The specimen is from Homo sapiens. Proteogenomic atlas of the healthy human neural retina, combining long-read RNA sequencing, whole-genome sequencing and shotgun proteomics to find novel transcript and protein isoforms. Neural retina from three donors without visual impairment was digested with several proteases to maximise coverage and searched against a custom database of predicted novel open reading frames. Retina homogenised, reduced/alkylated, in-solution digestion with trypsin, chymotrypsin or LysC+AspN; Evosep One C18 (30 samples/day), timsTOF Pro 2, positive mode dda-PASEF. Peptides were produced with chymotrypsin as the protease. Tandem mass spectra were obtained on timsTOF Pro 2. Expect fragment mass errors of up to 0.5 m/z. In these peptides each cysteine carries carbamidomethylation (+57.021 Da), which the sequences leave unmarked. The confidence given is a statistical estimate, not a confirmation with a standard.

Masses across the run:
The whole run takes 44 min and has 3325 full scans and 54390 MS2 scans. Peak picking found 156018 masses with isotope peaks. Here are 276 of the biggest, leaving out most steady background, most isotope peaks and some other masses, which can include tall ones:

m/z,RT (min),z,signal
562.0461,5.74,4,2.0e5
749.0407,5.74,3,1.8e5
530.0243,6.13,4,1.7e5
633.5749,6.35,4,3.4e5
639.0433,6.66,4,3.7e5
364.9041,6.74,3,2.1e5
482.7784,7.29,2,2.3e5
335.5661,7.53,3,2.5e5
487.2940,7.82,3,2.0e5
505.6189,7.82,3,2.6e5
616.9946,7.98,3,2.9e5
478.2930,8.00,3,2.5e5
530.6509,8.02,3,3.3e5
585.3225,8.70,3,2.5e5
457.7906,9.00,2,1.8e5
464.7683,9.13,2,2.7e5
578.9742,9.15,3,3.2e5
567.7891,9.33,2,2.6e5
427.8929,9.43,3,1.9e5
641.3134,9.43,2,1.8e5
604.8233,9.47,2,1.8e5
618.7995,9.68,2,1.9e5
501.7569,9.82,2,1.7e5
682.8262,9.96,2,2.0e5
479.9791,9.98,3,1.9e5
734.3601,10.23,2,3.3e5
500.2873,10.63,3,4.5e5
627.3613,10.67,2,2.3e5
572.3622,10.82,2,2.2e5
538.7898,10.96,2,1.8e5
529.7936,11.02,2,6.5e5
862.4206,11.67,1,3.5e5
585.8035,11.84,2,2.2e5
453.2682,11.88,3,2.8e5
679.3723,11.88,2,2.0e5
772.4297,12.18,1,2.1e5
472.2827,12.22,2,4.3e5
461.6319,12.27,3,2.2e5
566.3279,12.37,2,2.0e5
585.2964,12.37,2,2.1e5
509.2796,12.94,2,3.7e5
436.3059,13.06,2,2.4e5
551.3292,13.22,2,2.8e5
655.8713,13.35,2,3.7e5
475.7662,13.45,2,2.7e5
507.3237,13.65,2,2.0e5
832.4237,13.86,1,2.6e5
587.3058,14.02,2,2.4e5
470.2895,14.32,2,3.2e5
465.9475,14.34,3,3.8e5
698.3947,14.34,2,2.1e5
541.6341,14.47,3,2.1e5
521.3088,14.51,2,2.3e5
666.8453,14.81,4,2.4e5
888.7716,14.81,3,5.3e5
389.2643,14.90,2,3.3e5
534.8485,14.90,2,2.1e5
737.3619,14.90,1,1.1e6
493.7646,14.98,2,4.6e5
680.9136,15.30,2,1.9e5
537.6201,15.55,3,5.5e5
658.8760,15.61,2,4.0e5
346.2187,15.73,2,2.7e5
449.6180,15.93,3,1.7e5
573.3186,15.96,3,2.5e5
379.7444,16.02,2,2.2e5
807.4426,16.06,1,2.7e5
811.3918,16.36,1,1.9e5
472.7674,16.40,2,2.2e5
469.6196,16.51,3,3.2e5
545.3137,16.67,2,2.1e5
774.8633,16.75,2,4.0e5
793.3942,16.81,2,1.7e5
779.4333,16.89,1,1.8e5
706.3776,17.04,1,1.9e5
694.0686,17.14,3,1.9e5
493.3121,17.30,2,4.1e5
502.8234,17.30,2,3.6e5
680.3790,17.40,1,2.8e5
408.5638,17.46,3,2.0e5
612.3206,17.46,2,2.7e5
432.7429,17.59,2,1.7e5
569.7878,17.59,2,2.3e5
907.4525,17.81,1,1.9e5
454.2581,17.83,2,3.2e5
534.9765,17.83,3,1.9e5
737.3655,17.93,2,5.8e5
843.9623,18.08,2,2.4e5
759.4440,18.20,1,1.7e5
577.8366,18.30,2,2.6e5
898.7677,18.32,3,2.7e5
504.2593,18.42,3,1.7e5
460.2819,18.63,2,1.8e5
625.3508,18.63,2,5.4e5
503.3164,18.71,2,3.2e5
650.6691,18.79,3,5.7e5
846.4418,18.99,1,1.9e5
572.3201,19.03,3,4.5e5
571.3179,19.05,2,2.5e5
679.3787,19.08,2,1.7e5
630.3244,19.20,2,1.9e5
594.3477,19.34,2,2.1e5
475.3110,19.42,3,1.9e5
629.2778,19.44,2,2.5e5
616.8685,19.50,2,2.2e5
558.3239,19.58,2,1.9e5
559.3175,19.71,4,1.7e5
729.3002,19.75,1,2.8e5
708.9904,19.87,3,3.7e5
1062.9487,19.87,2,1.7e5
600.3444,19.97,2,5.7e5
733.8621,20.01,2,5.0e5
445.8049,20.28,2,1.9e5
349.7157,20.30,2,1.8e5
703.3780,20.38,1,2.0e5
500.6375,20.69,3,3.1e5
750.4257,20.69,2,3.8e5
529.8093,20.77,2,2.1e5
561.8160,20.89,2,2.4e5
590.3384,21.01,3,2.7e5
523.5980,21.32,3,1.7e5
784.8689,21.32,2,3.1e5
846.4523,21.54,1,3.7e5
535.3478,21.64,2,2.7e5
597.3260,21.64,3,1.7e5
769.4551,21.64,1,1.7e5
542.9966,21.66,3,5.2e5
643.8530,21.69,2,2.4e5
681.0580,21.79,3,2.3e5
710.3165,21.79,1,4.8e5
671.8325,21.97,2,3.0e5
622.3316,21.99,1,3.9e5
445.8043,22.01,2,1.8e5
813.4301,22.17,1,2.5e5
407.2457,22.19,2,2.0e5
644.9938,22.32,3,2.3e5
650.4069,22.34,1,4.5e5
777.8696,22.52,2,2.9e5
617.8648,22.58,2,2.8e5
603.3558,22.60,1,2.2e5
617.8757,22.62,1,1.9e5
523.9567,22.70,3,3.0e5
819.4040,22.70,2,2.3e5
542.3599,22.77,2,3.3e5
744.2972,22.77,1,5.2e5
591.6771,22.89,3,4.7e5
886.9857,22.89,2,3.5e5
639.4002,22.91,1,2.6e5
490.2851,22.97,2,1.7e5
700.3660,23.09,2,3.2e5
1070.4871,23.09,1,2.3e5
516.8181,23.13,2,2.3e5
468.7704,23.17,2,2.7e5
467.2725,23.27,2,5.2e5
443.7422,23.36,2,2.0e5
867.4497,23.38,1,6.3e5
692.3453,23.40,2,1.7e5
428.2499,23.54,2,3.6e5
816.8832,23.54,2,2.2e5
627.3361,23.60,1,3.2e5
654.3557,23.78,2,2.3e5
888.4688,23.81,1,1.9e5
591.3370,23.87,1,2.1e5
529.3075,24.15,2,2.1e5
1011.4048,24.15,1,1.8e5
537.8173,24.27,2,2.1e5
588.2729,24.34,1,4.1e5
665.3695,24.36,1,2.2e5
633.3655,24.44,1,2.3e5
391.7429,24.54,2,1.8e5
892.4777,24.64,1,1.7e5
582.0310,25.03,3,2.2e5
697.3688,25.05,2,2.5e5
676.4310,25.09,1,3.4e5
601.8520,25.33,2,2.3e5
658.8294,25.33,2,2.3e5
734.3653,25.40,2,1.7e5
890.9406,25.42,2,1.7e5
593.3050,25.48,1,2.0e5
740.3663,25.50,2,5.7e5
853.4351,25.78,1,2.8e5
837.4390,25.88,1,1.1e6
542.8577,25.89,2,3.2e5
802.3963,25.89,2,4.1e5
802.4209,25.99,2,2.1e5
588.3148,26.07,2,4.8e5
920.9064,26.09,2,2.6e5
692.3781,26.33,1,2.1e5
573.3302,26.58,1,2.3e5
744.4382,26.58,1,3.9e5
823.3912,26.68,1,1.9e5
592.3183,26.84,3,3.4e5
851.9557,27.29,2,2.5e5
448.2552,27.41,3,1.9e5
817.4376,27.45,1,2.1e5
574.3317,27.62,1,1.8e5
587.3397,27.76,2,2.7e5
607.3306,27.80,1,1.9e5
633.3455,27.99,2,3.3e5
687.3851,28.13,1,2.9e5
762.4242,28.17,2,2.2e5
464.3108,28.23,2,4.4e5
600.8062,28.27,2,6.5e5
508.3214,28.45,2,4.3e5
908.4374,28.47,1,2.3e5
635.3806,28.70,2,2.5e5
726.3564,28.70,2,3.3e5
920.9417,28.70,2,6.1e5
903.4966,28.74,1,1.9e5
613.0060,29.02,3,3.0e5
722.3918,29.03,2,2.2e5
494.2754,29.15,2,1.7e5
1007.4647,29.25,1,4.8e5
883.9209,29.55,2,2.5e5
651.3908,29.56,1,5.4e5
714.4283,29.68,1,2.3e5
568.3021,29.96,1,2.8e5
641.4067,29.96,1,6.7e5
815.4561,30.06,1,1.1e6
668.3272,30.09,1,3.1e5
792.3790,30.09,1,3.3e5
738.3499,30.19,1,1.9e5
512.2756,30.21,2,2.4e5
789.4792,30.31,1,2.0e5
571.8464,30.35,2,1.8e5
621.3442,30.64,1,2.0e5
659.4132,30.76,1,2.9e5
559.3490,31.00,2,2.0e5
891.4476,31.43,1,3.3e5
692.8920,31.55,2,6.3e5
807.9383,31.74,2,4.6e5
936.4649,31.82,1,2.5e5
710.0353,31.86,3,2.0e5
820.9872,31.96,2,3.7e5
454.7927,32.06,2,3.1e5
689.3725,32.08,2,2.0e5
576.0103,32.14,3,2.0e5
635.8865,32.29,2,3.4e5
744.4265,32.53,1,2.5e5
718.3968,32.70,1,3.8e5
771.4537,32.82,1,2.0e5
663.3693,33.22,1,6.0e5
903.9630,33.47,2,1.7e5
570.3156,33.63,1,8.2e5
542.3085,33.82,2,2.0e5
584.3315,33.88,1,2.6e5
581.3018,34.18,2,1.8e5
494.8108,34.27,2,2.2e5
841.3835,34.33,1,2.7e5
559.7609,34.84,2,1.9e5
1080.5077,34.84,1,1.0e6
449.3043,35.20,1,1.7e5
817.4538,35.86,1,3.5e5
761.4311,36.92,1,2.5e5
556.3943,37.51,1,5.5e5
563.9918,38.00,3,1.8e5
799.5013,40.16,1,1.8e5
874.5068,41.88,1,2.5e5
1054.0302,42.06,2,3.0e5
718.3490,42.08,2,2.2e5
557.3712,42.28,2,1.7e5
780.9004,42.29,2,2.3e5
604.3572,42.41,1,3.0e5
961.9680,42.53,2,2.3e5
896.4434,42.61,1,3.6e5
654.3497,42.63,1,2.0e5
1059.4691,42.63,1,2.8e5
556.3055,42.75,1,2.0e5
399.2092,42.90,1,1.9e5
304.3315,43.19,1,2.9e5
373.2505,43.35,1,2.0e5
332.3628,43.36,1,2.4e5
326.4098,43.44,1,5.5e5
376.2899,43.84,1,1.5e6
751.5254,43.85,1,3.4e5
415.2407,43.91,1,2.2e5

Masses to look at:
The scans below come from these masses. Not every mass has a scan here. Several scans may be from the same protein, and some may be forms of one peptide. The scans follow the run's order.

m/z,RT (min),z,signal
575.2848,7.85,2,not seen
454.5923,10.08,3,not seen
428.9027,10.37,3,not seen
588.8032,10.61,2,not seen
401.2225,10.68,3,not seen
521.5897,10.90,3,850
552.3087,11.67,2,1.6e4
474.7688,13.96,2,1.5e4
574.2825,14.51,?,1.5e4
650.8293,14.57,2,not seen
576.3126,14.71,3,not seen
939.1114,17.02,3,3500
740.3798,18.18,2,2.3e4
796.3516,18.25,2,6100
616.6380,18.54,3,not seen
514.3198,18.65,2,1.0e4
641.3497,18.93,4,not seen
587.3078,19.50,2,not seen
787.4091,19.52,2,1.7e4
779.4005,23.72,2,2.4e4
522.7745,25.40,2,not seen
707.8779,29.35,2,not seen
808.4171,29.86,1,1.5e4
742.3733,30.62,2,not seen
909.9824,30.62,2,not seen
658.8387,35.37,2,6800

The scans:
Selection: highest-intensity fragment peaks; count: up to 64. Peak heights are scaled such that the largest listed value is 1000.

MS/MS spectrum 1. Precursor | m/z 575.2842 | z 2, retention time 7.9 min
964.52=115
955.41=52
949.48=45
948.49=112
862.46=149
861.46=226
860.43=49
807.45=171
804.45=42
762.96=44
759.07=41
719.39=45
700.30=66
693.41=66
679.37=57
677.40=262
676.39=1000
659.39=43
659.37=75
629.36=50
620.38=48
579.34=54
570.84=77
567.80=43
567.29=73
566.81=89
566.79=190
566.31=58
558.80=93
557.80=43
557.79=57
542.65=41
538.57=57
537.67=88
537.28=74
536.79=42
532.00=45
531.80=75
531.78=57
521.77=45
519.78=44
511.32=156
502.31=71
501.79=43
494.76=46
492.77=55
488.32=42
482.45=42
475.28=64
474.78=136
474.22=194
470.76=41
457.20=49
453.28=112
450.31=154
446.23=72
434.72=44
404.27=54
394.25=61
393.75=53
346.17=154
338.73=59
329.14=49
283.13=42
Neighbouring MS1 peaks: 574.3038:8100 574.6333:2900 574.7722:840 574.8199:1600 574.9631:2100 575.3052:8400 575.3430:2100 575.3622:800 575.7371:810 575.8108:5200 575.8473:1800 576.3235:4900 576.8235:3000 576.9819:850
Interpreted peaks: 450.31 = y3, 579.34 = y4, 676.39 = y5, 804.45 = y6, 861.46 = y7, 948.49 = y8, 474.78 = y8++, 346.17 = b4, 474.22 = b5, 700.30 = b7, 659.37 = y5-NH3, 329.14 = b4-NH3, 457.20 = b5-NH3, 446.23 = a5, 677.40 = y5 13C, 862.46 = y7 13C, 949.48 = y8 13C
Rank 1: SNSGQPERKF
Confidence in the match: very high

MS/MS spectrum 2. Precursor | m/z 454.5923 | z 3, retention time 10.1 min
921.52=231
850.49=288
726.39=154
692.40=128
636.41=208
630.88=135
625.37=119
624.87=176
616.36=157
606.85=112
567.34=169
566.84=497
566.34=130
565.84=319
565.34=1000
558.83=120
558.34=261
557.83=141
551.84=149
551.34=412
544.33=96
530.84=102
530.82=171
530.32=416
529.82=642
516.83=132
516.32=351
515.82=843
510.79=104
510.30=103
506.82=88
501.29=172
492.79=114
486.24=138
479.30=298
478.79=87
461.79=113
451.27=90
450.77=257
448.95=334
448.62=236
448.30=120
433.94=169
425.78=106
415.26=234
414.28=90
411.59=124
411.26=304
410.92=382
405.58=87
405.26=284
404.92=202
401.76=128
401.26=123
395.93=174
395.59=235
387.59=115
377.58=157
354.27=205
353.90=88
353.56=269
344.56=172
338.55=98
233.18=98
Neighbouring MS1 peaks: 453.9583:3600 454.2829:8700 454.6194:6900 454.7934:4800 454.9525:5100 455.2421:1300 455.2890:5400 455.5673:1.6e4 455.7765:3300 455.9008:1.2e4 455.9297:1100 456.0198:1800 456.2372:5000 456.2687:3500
Interpreted peaks: 233.18 = y2, 726.39 = y7, 510.30 = y9++, 566.84 = y10++, 630.88 = y11++, 636.41 = b5, 850.49 = b7, 425.78 = b7++, 921.52 = b8, 529.82 = b9++, 565.34 = b10++, 410.92 = b11+++, 448.95 = precursor-H2O+++
Rank 1: TKIRHVDAHATL
Confidence in the match: very high

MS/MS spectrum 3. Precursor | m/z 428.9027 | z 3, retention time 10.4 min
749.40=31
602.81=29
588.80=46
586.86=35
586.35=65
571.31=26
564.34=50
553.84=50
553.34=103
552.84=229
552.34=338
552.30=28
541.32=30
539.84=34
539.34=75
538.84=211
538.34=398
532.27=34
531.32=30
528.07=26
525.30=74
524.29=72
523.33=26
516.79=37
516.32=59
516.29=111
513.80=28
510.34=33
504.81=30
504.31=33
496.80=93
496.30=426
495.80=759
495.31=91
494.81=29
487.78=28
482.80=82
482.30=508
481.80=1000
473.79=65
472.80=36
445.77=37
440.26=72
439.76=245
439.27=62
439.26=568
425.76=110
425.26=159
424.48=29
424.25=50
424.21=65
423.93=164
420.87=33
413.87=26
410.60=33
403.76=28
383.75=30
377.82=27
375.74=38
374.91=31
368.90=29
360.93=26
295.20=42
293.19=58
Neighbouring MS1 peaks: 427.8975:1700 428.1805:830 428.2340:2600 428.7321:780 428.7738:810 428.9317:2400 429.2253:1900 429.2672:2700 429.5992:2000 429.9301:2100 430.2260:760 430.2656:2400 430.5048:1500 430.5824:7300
Interpreted peaks: 295.20 = y2, 564.34 = b5, 749.40 = b7, 495.80 = b9++, 552.34 = b10++, 439.26 = y7++ or b8++
Rank 1: RHGGRQGQIIY
Confidence in the match: very high

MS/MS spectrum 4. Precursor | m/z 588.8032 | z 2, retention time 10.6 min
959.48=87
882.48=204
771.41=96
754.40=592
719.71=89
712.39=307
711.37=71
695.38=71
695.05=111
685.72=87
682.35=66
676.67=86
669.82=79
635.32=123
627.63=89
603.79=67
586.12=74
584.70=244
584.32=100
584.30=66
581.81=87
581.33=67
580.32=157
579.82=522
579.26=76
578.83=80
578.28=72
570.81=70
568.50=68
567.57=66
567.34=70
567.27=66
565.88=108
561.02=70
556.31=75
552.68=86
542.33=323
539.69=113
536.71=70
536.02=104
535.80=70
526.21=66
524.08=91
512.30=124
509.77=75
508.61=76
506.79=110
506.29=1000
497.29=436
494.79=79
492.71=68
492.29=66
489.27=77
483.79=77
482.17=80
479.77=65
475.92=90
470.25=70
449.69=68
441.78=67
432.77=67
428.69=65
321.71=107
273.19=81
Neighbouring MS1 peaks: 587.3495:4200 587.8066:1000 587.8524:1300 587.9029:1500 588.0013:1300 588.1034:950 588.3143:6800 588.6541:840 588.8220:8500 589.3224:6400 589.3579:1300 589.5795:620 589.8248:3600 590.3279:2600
Interpreted peaks: none made
Rank 1: not identified

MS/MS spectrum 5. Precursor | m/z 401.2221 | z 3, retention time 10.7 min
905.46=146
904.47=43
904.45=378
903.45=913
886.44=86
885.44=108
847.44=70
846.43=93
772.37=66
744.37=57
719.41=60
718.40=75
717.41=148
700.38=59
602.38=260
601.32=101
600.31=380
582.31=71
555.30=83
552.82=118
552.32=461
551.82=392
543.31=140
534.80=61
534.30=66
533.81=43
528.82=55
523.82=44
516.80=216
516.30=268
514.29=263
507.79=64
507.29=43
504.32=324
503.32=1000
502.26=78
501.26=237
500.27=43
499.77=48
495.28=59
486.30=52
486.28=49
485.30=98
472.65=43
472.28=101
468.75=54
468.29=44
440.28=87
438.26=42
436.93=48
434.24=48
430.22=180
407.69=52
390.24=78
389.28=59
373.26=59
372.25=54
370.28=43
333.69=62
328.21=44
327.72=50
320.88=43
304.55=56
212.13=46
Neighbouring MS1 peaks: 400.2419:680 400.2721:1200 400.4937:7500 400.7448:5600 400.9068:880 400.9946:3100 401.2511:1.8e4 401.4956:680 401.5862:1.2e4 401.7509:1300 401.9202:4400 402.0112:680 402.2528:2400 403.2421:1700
Interpreted peaks: 389.28 = y3, 503.32 = y4, 602.38 = y5, 717.41 = y6, 846.43 = y7, 903.45 = y8, 516.30 = y9++, 551.82 = y10++, 600.31 = b6, 372.25 = y3-NH3, 700.38 = y6-NH3, 885.44 = y8-H2O, 468.29 = b5-NH3, 582.31 = b6-H2O, 485.30 = b5 or b9++, 504.32 = y4 13C, 601.32 = b6 13C, 718.40 = y6 13C, 904.45 = y8 13C
Rank 1: VAKGEDVNRTL
Confidence in the match: very high

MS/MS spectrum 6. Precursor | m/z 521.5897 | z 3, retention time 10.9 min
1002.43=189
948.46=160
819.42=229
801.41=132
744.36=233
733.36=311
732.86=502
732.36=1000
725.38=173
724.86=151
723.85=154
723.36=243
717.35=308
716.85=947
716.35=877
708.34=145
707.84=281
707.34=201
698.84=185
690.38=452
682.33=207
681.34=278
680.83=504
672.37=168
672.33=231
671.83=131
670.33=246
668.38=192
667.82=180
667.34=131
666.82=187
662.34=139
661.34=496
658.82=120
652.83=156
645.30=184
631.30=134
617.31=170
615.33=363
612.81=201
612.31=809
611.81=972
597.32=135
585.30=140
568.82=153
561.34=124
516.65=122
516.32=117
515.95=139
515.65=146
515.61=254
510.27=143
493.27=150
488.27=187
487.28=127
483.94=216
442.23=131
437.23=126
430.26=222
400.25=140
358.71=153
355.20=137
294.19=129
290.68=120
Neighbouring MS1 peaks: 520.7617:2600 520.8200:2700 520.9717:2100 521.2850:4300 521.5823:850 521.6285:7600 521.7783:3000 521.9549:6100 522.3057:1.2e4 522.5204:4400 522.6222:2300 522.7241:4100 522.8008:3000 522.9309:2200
Interpreted peaks: 561.34 = y5, 690.38 = y6, 819.42 = y7, 948.46 = y8, 732.36 = y13++, 400.25 = b4, 487.28 = b5, 615.33 = b6, 744.36 = b7, 437.23 = b8++, 1002.43 = b9, 680.83 = b12++, 716.35 = b13++, 597.32 = b6-H2O
Rank 1: VGKDSQEEEKTEAL
Confidence in the match: very high

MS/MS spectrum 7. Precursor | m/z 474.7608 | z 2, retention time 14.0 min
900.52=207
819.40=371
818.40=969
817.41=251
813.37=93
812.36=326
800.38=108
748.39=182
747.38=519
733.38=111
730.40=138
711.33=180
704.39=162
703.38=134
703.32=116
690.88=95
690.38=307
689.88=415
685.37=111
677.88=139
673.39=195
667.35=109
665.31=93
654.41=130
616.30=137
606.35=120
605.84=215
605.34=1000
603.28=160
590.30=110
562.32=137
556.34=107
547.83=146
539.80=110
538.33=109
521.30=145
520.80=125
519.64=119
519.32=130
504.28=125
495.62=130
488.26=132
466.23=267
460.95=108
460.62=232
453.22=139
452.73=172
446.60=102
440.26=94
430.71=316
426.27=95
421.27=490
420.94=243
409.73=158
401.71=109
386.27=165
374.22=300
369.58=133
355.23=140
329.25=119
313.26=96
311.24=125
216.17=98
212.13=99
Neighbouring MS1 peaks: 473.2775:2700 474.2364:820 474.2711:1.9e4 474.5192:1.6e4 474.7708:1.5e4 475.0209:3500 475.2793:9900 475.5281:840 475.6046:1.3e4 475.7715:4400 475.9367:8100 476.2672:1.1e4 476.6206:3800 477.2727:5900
Interpreted peaks: none made
Rank 1: unidentified

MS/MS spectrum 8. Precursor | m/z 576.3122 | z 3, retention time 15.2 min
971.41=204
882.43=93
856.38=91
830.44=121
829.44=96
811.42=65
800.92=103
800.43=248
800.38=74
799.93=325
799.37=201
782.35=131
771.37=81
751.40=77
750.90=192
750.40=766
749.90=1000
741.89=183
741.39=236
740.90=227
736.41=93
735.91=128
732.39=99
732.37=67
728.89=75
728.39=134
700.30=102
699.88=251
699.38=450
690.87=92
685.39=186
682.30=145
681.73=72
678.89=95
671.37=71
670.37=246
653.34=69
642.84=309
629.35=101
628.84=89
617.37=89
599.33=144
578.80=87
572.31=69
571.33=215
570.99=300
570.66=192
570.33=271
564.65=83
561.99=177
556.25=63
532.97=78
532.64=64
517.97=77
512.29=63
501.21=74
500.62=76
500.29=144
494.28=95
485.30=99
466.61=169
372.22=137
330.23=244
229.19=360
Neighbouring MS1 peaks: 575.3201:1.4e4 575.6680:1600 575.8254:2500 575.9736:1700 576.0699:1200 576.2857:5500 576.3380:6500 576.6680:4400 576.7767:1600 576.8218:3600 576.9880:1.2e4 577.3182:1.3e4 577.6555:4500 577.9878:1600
Interpreted peaks: 229.19 = y2, 330.23 = y3, 735.91 = y13++, 771.37 = y14++, 799.93 = y15++, 372.22 = b4, 485.30 = b5, 599.33 = b6, 670.37 = b7, 882.43 = b9, 642.84 = b12++, 699.38 = b13++, 749.90 = b14++, 653.34 = b7-NH3, 570.66 = precursor-H2O+++, 671.37 = b7 13C
Rank 1: KGADINAPDKHHITPL
Confidence in the match: very high

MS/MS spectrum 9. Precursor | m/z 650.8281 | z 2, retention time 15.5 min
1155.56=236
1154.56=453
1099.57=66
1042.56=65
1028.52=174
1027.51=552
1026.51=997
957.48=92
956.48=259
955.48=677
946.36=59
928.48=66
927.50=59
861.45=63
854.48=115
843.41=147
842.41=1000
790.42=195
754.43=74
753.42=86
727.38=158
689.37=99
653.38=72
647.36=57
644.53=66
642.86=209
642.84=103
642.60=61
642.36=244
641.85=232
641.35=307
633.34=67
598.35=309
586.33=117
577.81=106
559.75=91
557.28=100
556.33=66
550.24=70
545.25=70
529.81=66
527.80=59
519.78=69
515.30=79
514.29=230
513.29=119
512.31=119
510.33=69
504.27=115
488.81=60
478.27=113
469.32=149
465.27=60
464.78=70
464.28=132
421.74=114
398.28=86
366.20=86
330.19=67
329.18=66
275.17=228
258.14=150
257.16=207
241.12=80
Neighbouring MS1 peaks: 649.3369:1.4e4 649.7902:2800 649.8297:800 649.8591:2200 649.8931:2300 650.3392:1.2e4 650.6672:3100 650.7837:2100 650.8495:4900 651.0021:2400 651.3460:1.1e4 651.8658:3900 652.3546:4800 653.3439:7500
Interpreted peaks: 275.17 = y2, 398.28 = b3, 469.32 = b4, 598.35 = b5, 727.38 = b6, 842.41 = b7, 421.74 = b7++, 955.48 = b8, 478.27 = b8++, 1026.51 = b9, 1154.56 = b10, 577.81 = b10++, 329.18 = y3-NH3, 556.33 = y5-H2O, 557.28 = y5-NH3, 927.50 = a8, 257.16 = a2 or y2-H2O, 641.35 = precursor-H2O++, 843.41 = b7 13C, 956.48 = b8 13C, 1027.51 = b9 13C, 1155.56 = b10 13C
Rank 1: RQLAEEDLAQQ
Confidence in the match: very high

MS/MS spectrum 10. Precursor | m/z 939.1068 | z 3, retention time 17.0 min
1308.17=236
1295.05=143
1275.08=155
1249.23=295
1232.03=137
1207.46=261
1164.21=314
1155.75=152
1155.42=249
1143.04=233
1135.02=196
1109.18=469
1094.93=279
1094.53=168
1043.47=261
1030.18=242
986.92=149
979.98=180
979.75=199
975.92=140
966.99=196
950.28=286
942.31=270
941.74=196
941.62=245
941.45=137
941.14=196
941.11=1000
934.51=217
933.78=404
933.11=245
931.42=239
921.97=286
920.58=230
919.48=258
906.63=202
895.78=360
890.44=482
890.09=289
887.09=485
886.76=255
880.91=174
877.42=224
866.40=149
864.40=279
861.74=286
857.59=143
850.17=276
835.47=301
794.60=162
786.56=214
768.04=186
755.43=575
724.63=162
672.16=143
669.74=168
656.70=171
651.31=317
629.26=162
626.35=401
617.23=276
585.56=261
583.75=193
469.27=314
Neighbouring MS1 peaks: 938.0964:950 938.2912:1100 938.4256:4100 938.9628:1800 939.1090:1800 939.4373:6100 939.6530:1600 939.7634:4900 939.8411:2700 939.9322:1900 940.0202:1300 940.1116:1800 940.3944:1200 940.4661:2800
Interpreted peaks: none made
Rank 1: unidentified

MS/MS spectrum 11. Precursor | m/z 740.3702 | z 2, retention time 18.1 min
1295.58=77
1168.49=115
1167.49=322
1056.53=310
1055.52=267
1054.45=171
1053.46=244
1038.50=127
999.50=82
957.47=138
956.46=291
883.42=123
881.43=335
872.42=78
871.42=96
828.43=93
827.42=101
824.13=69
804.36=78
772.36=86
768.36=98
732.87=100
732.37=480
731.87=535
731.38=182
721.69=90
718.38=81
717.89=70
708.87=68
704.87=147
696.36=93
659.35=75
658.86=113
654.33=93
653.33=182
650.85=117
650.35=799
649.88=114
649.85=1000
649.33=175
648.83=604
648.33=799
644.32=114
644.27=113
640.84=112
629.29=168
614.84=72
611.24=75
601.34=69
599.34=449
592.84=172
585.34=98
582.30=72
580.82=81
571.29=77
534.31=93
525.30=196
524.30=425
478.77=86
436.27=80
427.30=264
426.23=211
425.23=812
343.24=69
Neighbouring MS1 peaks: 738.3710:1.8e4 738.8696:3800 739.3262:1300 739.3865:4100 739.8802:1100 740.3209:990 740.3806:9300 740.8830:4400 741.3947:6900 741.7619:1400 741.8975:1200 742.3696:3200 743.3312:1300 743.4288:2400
Interpreted peaks: 425.23 = y3, 524.30 = y4, 653.33 = y5, 768.36 = y6, 881.43 = y7, 1053.46 = y9, 1167.49 = y10, 1295.58 = y11, 648.33 = y11++, 704.87 = y12++, 427.30 = b4, 599.34 = b6, 827.42 = b8, 956.46 = b9, 478.77 = b9++, 1055.52 = b10, 649.85 = b12++, 582.30 = b6-NH3, 1038.50 = b10-NH3, 571.29 = a6, 731.38 = precursor-H2O++, 426.23 = y3 13C, 525.30 = y4 13C, 654.33 = y5 13C, 957.47 = b9 13C, 1054.45 = y9 13C, 1168.49 = y10 13C
Rank 1: ALKNGDLDEVKDY
Confidence in the match: very high

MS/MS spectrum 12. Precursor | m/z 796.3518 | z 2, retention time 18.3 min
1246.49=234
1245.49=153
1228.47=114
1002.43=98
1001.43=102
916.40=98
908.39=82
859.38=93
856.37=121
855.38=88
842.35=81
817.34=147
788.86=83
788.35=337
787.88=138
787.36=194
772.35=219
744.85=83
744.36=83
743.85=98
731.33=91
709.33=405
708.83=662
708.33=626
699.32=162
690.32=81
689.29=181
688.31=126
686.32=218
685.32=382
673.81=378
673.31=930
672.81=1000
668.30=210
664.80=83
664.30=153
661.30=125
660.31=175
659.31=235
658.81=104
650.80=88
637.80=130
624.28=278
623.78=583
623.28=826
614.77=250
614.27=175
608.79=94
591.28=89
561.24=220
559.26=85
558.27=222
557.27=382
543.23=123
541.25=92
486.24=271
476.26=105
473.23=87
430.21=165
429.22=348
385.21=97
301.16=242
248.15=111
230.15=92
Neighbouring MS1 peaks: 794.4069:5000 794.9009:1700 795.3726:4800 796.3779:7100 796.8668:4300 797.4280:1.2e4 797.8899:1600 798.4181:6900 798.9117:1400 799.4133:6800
Interpreted peaks: 248.15 = y3, 476.26 = y5, 591.28 = y6, 301.16 = b2, 429.22 = b3, 486.24 = b4, 557.27 = b5, 685.32 = b6, 772.35 = b7, 1001.43 = b9, 1245.49 = b11, 230.15 = y3-H2O, 668.30 = b6-NH3, 855.38 = b8-H2O, 856.37 = b8-NH3, 1228.47 = b11-NH3, 744.36 = a7, 787.36 = precursor-H2O++, 686.32 = b6 13C
Rank 1: NWQGAQSTQDEVAAS
Confidence in the match: very high

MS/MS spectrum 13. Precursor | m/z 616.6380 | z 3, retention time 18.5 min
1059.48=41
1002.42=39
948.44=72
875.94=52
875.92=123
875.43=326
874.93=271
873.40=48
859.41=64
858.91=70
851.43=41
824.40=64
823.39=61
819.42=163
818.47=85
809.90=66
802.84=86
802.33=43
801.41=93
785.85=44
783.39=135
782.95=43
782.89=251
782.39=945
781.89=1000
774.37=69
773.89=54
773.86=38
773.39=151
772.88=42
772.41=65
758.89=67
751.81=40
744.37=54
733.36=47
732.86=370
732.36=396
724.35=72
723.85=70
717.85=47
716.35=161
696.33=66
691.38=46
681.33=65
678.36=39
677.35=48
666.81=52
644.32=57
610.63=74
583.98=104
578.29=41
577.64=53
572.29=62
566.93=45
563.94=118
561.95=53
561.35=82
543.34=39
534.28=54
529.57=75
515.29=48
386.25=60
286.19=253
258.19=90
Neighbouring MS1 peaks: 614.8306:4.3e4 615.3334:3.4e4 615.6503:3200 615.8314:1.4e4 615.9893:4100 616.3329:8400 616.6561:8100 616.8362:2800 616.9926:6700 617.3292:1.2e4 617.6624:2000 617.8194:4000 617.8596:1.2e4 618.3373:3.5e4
Against scan 6, this peptide measures about 285.14 Da heavier. Recurring here: scan 6's y5, y7, y8 and y13++. Moved by the same mass, divided by the ion's charge: that scan's b5 to 772.41 (b7 here), b12++ to 823.39 (b14++ here), b13++ to 858.91 (b15++ here).
Interpreted peaks: 561.35 = y5, 819.42 = y7, 948.44 = y8, 732.36 = y13++, 781.89 = y14++, 874.93 = y15++, 583.98 = y15+++, 286.19 = b2, 772.41 = b7, 515.29 = b9++, 644.32 = b11++, 758.89 = b13++, 823.39 = b14++, 858.91 = b15++, 801.41 = y7-H2O, 258.19 = a2, 802.33 = y7-H2O 13C
Rank 1: VWVGKDSQEEEKTEAL
Confidence in the match: very high

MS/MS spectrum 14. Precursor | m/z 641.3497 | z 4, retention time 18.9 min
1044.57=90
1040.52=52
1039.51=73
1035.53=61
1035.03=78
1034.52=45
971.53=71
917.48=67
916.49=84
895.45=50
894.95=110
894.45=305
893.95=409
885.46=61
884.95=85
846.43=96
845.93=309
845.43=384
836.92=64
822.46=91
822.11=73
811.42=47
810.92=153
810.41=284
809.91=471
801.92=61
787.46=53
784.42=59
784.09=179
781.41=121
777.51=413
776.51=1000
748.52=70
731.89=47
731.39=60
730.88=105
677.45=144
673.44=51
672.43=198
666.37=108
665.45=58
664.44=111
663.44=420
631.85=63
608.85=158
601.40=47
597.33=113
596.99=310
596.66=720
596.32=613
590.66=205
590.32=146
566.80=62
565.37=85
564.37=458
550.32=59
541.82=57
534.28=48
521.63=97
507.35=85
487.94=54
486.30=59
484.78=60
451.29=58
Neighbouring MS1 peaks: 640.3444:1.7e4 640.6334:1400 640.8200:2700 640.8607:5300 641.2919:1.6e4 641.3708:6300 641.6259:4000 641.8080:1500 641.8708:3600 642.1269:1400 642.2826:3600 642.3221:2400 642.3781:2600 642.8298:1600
Interpreted peaks: 601.40 = y5, 672.43 = y6, 787.46 = y7, 916.49 = y8, 1044.57 = y9, 608.85 = y11++, 666.37 = y12++, 730.88 = y13++, 781.41 = y14++, 521.63 = y14+++, 809.91 = y15++, 845.43 = y16++, 893.95 = y17++, 596.66 = y17+++, 1034.52 = y20++, 663.44 = b7, 776.51 = b8, 564.37 = y16+++ or a6, 664.44 = b7 13C, 673.44 = y6 13C, 777.51 = b8 13C
Rank 1: VLGPKPALPAGTEDTAKEDAANRKL
Confidence in the match: very high

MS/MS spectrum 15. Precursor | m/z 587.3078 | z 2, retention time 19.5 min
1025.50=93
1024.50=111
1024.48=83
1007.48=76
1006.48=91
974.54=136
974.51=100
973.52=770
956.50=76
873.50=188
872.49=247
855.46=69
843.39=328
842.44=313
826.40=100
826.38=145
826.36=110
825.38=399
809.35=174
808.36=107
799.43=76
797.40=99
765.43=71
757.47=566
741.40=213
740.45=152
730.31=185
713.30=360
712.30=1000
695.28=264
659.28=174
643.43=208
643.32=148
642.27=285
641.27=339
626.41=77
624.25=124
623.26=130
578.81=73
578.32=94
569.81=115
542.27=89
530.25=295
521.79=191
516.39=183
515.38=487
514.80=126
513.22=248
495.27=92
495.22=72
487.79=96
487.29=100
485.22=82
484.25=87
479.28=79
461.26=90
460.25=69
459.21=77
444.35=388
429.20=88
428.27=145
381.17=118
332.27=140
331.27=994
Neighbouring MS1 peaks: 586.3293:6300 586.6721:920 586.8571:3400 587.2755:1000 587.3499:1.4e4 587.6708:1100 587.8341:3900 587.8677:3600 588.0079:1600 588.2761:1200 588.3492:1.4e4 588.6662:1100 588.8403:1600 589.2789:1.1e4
Interpreted peaks: 331.27 = y3, 444.35 = y4, 515.38 = y5, 643.43 = y6, 757.47 = y7, 872.49 = y8, 973.52 = y9, 487.29 = y9++, 659.28 = b6, 730.31 = b7, 843.39 = b8, 626.41 = y6-NH3, 740.45 = y7-NH3, 855.46 = y8-NH3, 956.50 = y9-NH3, 513.22 = b5-H2O, 641.27 = b6-H2O, 712.30 = b7-H2O, 825.38 = b8-H2O, 1024.50 = b10-H2O, 578.32 = precursor-H2O++, 516.39 = y5 13C, 713.30 = b7-H2O 13C, 974.51 = y9 13C
Rank 1: EATDNQAIKAL
Confidence in the match: very high

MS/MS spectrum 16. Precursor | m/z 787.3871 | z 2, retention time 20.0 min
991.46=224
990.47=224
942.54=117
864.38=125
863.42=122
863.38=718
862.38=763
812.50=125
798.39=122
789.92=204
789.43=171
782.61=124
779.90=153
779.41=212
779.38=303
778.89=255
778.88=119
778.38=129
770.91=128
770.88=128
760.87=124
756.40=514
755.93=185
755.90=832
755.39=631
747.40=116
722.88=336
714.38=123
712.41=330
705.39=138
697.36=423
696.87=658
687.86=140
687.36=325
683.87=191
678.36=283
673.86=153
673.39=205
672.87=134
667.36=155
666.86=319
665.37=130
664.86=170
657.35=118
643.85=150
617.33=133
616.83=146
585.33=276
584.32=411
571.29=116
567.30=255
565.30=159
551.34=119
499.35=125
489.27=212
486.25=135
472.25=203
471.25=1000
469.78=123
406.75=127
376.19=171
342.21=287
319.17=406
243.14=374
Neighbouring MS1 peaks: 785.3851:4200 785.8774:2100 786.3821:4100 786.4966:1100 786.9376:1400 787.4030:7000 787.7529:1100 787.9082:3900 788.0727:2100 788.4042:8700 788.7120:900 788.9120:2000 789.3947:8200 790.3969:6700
Interpreted peaks: 319.17 = y2, 376.19 = y3, 489.27 = y4, 862.38 = y7, 990.47 = y8, 616.83 = y10++, 243.14 = b2, 342.21 = b3, 471.25 = b4, 584.32 = b5, 712.41 = b6, 696.87 = b12++, 567.30 = b5-NH3, 778.38 = precursor-H2O++, 472.25 = b4 13C
Rank 1: NQVEIKPEM[+15.9949]IGHY
Confidence in the match: very high

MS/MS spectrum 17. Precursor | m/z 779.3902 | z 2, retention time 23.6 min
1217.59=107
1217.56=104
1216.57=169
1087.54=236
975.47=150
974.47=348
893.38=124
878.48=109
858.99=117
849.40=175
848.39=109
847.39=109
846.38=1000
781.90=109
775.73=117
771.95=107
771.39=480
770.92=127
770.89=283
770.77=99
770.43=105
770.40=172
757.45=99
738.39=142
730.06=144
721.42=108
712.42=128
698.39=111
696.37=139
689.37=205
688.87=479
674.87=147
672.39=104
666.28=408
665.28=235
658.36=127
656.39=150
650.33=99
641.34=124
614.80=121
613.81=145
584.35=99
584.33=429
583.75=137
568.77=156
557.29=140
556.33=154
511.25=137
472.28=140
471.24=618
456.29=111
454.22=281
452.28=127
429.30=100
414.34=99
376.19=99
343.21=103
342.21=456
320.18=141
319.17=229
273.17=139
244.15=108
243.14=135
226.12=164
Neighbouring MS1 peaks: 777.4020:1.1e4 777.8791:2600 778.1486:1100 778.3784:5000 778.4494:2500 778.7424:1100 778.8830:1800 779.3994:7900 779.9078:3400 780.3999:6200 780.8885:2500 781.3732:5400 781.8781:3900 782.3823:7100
Compared with scan 16, this peptide measures about 15.99 Da lighter. Recurring here: scan 16's b2, b3, b4, b5, b6, y2 and y3. Moved by the same mass, divided by the ion's charge: that scan's b12++ to 688.87, y7 to 846.38, y8 to 974.47.
Interpreted peaks: 319.17 = y2, 376.19 = y3, 846.38 = y7, 974.47 = y8, 1087.54 = y9, 1216.57 = y10, 658.36 = y11++, 243.14 = b2, 342.21 = b3, 471.24 = b4, 584.33 = b5, 712.42 = b6, 688.87 = b12++, 226.12 = b2-NH3, 454.22 = b4-NH3, 556.33 = a5, 770.40 = precursor-H2O++, 472.28 = b4 13C, 847.39 = y7 13C, 975.47 = y8 13C, 1217.56 = y10 13C
Rank 1: NQVEIKPEMIGHY
Confidence in the match: very high

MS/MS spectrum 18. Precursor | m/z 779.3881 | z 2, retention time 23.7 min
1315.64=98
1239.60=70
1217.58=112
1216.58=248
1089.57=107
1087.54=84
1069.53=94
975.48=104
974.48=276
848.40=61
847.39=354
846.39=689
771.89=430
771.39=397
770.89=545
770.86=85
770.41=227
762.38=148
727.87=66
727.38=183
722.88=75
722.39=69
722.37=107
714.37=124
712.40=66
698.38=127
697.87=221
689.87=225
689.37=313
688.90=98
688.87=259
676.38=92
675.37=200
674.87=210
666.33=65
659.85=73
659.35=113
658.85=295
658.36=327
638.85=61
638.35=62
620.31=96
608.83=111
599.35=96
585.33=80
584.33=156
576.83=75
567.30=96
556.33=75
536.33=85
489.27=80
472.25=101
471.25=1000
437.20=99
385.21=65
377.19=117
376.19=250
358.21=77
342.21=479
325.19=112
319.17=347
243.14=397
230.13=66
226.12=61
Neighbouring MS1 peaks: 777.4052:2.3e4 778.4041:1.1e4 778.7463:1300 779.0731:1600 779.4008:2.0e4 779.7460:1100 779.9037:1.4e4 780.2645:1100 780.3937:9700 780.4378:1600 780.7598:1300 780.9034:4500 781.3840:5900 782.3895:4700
Same precursor as scan 17 and at about the same time. Recurring here: that scan's b12++, y2, y3, y7, y8, y9, y10 and y11++.
Interpreted peaks: 319.17 = y2, 376.19 = y3, 489.27 = y4, 620.31 = y5, 846.39 = y7, 974.48 = y8, 1087.54 = y9, 1216.58 = y10, 608.83 = y10++, 1315.64 = y11, 658.36 = y11++, 722.37 = y12++, 243.14 = b2, 342.21 = b3, 471.25 = b4, 584.33 = b5, 712.40 = b6, 1069.53 = b9, 1239.60 = b11, 688.87 = b12++, 358.21 = y3-H2O, 226.12 = b2-NH3, 325.19 = b3-NH3, 567.30 = b5-NH3, 556.33 = a5, 770.41 = precursor-H2O++, 472.25 = b4 13C, 585.33 = b5 13C, 847.39 = y7 13C, 975.48 = y8 13C, 1217.58 = y10 13C
Rank 1: NQVEIKPEMIGHY
Confidence in the match: very high

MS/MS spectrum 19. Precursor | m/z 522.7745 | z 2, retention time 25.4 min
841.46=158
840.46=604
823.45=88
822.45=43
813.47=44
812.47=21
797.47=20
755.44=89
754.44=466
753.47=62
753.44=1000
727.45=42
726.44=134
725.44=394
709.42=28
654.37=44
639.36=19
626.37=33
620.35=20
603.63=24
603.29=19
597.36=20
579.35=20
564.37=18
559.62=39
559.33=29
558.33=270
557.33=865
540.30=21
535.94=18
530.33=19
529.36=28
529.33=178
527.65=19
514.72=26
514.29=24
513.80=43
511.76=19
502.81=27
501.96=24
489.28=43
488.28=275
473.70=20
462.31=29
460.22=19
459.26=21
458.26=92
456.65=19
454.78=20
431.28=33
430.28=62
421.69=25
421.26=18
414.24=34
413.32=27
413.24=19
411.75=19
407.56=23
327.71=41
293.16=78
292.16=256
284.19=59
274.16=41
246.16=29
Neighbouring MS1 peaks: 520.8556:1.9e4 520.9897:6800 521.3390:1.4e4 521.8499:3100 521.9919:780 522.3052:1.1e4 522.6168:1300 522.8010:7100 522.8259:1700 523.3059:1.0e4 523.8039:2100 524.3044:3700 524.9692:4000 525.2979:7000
Interpreted peaks: 292.16 = y2, 488.28 = y4, 458.26 = b4, 557.33 = b5, 654.37 = b6, 753.44 = b7, 840.46 = b8, 274.16 = y2-H2O, 540.30 = b5-NH3, 822.45 = b8-H2O, 823.45 = b8-NH3, 430.28 = a4, 529.33 = a5, 626.37 = a6, 725.44 = a7, 812.47 = a8, 513.80 = precursor-H2O++, 459.26 = b4 13C, 489.28 = y4 13C, 558.33 = b5 13C, 841.46 = b8 13C
Rank 1: RATEVPVSW
Confidence in the match: very high

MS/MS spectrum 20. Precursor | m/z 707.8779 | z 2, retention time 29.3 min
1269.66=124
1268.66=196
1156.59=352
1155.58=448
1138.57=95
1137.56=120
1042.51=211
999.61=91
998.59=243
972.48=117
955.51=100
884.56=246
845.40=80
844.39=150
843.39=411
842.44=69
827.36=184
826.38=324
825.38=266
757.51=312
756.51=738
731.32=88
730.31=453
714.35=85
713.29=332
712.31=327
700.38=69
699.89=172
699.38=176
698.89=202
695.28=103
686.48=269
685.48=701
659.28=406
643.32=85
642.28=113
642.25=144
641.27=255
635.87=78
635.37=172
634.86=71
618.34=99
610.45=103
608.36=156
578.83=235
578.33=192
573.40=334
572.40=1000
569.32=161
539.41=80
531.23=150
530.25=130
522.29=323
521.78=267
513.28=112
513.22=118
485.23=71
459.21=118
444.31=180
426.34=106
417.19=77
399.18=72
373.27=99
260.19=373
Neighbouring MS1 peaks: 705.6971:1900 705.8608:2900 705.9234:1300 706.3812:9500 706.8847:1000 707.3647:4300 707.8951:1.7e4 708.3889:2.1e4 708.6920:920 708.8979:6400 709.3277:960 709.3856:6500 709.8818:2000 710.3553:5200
Compared with scan 15, the neutral mass is about 241.14 Da heavier. Shared peaks include that scan's b6, b7 and b8. Shifted by that mass: that scan's y3 to 572.40 (y5 here), y4 to 685.48 (y6 here), y5 to 756.51 (y7 here), y6 to 884.56 (y8 here), y7 to 998.59 (y9 here).
Interpreted peaks: 260.19 = y2, 373.27 = y3, 444.31 = y4, 572.40 = y5, 685.48 = y6, 756.51 = y7, 884.56 = y8, 998.59 = y9, 417.19 = b4, 531.23 = b5, 659.28 = b6, 730.31 = b7, 843.39 = b8, 1042.51 = b10, 521.78 = b10++, 1155.58 = b11, 578.33 = b11++, 1268.66 = b12, 426.34 = y4-H2O, 399.18 = b4-H2O, 513.22 = b5-H2O, 641.27 = b6-H2O, 712.31 = b7-H2O, 713.29 = b7-NH3, 825.38 = b8-H2O, 826.38 = b8-NH3, 1137.56 = b11-H2O, 698.89 = precursor-H2O++, 573.40 = y5 13C, 686.48 = y6 13C, 714.35 = b7-NH3 13C, 731.32 = b7 13C, 757.51 = y7 13C, 827.36 = b8-NH3 13C, 844.39 = b8 13C, 999.61 = y9 13C, 1156.59 = b11 13C, 1269.66 = b12 13C
Rank 1: EATDNQAIKALLQ
Confidence in the match: very high

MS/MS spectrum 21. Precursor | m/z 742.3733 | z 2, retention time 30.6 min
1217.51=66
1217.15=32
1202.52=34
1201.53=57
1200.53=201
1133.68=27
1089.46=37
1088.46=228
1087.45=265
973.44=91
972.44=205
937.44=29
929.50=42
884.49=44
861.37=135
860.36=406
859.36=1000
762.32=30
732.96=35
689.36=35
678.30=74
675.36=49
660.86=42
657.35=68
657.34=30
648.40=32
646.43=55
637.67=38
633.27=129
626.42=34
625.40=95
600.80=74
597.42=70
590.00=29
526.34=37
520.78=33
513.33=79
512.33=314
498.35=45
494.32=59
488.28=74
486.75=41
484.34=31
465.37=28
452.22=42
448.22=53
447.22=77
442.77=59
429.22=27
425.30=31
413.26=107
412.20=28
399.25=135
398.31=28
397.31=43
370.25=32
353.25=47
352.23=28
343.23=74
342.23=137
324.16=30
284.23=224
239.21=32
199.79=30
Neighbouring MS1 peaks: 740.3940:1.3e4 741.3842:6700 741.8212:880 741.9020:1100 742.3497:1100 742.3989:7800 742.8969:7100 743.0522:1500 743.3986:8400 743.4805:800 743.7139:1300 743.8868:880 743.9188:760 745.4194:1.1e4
Interpreted peaks: 447.22 = y3, 633.27 = y5, 762.32 = y6, 859.36 = y7, 972.44 = y8, 486.75 = y8++, 1087.45 = y9, 1200.53 = y10, 600.80 = y10++, 657.35 = y11++, 284.23 = b3, 397.31 = b4, 512.33 = b5, 625.40 = b6, 429.22 = y3-H2O, 494.32 = b5-H2O, 484.34 = a5, 597.42 = a6, 513.33 = b5 13C, 626.42 = b6 13C, 860.36 = y7 13C, 973.44 = y8 13C, 1088.46 = y9 13C, 1201.53 = y10 13C
Rank 1: VAILDLPEGEHQY
Confidence in the match: very high

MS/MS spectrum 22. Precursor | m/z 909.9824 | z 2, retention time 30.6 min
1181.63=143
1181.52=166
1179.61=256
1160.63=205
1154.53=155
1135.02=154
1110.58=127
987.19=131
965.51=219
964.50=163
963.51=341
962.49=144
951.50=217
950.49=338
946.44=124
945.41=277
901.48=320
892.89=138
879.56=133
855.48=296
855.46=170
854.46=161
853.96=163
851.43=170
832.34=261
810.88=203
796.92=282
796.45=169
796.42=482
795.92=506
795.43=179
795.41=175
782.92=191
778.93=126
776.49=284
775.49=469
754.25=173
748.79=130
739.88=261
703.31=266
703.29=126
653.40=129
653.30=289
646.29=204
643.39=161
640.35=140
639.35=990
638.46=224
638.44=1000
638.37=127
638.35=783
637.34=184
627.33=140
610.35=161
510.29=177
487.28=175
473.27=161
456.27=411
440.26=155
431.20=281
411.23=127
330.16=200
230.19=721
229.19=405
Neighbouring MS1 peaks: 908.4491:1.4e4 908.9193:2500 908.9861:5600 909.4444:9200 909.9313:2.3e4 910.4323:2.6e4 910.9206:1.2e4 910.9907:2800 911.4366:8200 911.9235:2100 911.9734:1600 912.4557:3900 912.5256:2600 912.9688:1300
Interpreted peaks: 229.19 = y2, 638.44 = y6, 775.49 = y7, 330.16 = b3, 431.20 = b4, 646.29 = b6, 703.31 = b7, 832.34 = b8, 945.41 = b9, 1181.52 = b11, 795.92 = b15++, 901.48 = precursor-H2O++, 776.49 = y7 13C, 946.44 = b9 13C
Rank 1: [+42.0106]-ATDTSQGELVHPKALPL
Confidence in the match: very high

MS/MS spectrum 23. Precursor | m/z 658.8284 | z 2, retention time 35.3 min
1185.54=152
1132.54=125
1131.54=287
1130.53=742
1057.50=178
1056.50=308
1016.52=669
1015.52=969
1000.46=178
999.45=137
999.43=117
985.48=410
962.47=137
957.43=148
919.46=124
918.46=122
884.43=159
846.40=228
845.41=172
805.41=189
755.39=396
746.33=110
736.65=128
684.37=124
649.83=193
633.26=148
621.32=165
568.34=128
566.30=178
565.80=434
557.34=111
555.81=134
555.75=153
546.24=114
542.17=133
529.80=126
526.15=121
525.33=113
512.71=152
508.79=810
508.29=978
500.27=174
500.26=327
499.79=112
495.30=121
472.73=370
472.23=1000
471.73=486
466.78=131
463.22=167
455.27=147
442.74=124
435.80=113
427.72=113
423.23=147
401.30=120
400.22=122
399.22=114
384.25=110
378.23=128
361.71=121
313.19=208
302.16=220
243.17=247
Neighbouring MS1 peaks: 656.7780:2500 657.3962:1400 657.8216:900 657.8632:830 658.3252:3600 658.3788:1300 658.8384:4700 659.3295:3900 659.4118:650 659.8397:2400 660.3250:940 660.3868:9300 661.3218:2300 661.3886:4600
Interpreted peaks: 463.22 = y4, 805.41 = y7, 918.46 = y8, 1015.52 = y9, 508.29 = y9++, 1130.53 = y10, 565.80 = y10++, 302.16 = b3, 399.22 = b4, 985.48 = b9, 1056.50 = b10, 1185.54 = b11, 243.17 = y2-H2O, 957.43 = a9, 649.83 = precursor-H2O++, 1016.52 = y9 13C, 1057.50 = b10 13C, 1131.54 = y10 13C
Rank 1: SVDPLDRAMAEL
Confidence in the match: very high

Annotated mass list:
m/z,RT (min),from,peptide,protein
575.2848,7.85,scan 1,SNSGQPERKF,G3BP2
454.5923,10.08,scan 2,TKIRHVDAHATL,G3BP2 (or a close relative)
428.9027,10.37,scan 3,RHGGRQGQIIY,GSN
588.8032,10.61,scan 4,no label,-
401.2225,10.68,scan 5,VAKGEDVNRTL,MTPN
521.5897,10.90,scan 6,VGKDSQEEEKTEAL,GSN
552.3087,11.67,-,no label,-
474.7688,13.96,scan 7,no label,-
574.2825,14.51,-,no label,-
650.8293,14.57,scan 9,RQLAEEDLAQQ,PLEC
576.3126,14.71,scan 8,KGADINAPDKHHITPL,MTPN
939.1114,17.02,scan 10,no label,-
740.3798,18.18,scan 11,ALKNGDLDEVKDY,MTPN
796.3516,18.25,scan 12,NWQGAQSTQDEVAAS,GSN
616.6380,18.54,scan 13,VWVGKDSQEEEKTEAL,GSN
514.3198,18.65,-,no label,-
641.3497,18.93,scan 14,VLGPKPALPAGTEDTAKEDAANRKL,GSN
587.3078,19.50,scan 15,EATDNQAIKAL,MTPN
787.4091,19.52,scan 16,NQVEIKPEM[+15.9949]IGHY,RPS15
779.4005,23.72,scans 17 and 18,NQVEIKPEMIGHY,RPS15
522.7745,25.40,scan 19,RATEVPVSW,GSN
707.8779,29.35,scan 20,EATDNQAIKALLQ,MTPN
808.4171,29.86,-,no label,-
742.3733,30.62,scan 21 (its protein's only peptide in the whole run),VAILDLPEGEHQY,PRKAB1 (or a close relative) (rests on one peptide)
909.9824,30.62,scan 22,[+42.0106]-ATDTSQGELVHPKALPL,HP1BP3
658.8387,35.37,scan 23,SVDPLDRAMAEL,GSN

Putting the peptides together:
- Scans 1 and 2: 2 peptides of Ras GTPase-activating protein-binding protein 2 (G3BP2, Q9UN86). These scans cover residues 75-86 and 99-108 of its 482 residues. 1 of the peptides could also come from a close relative.
- Scans 3, 6, 12, 13, 14, 19 and 23: 7 peptides of Gelsolin (GSN, P06396). These scans cover residues 199-207, 273-297, 481-506, 709-724 and 769-780 of its 782 residues.
- Scans 5, 8, 11, 15 and 20: 5 peptides of Myotrophin (MTPN, P58546). These scans cover residues 9-32, 57-72 and 106-118 of its 118 residues.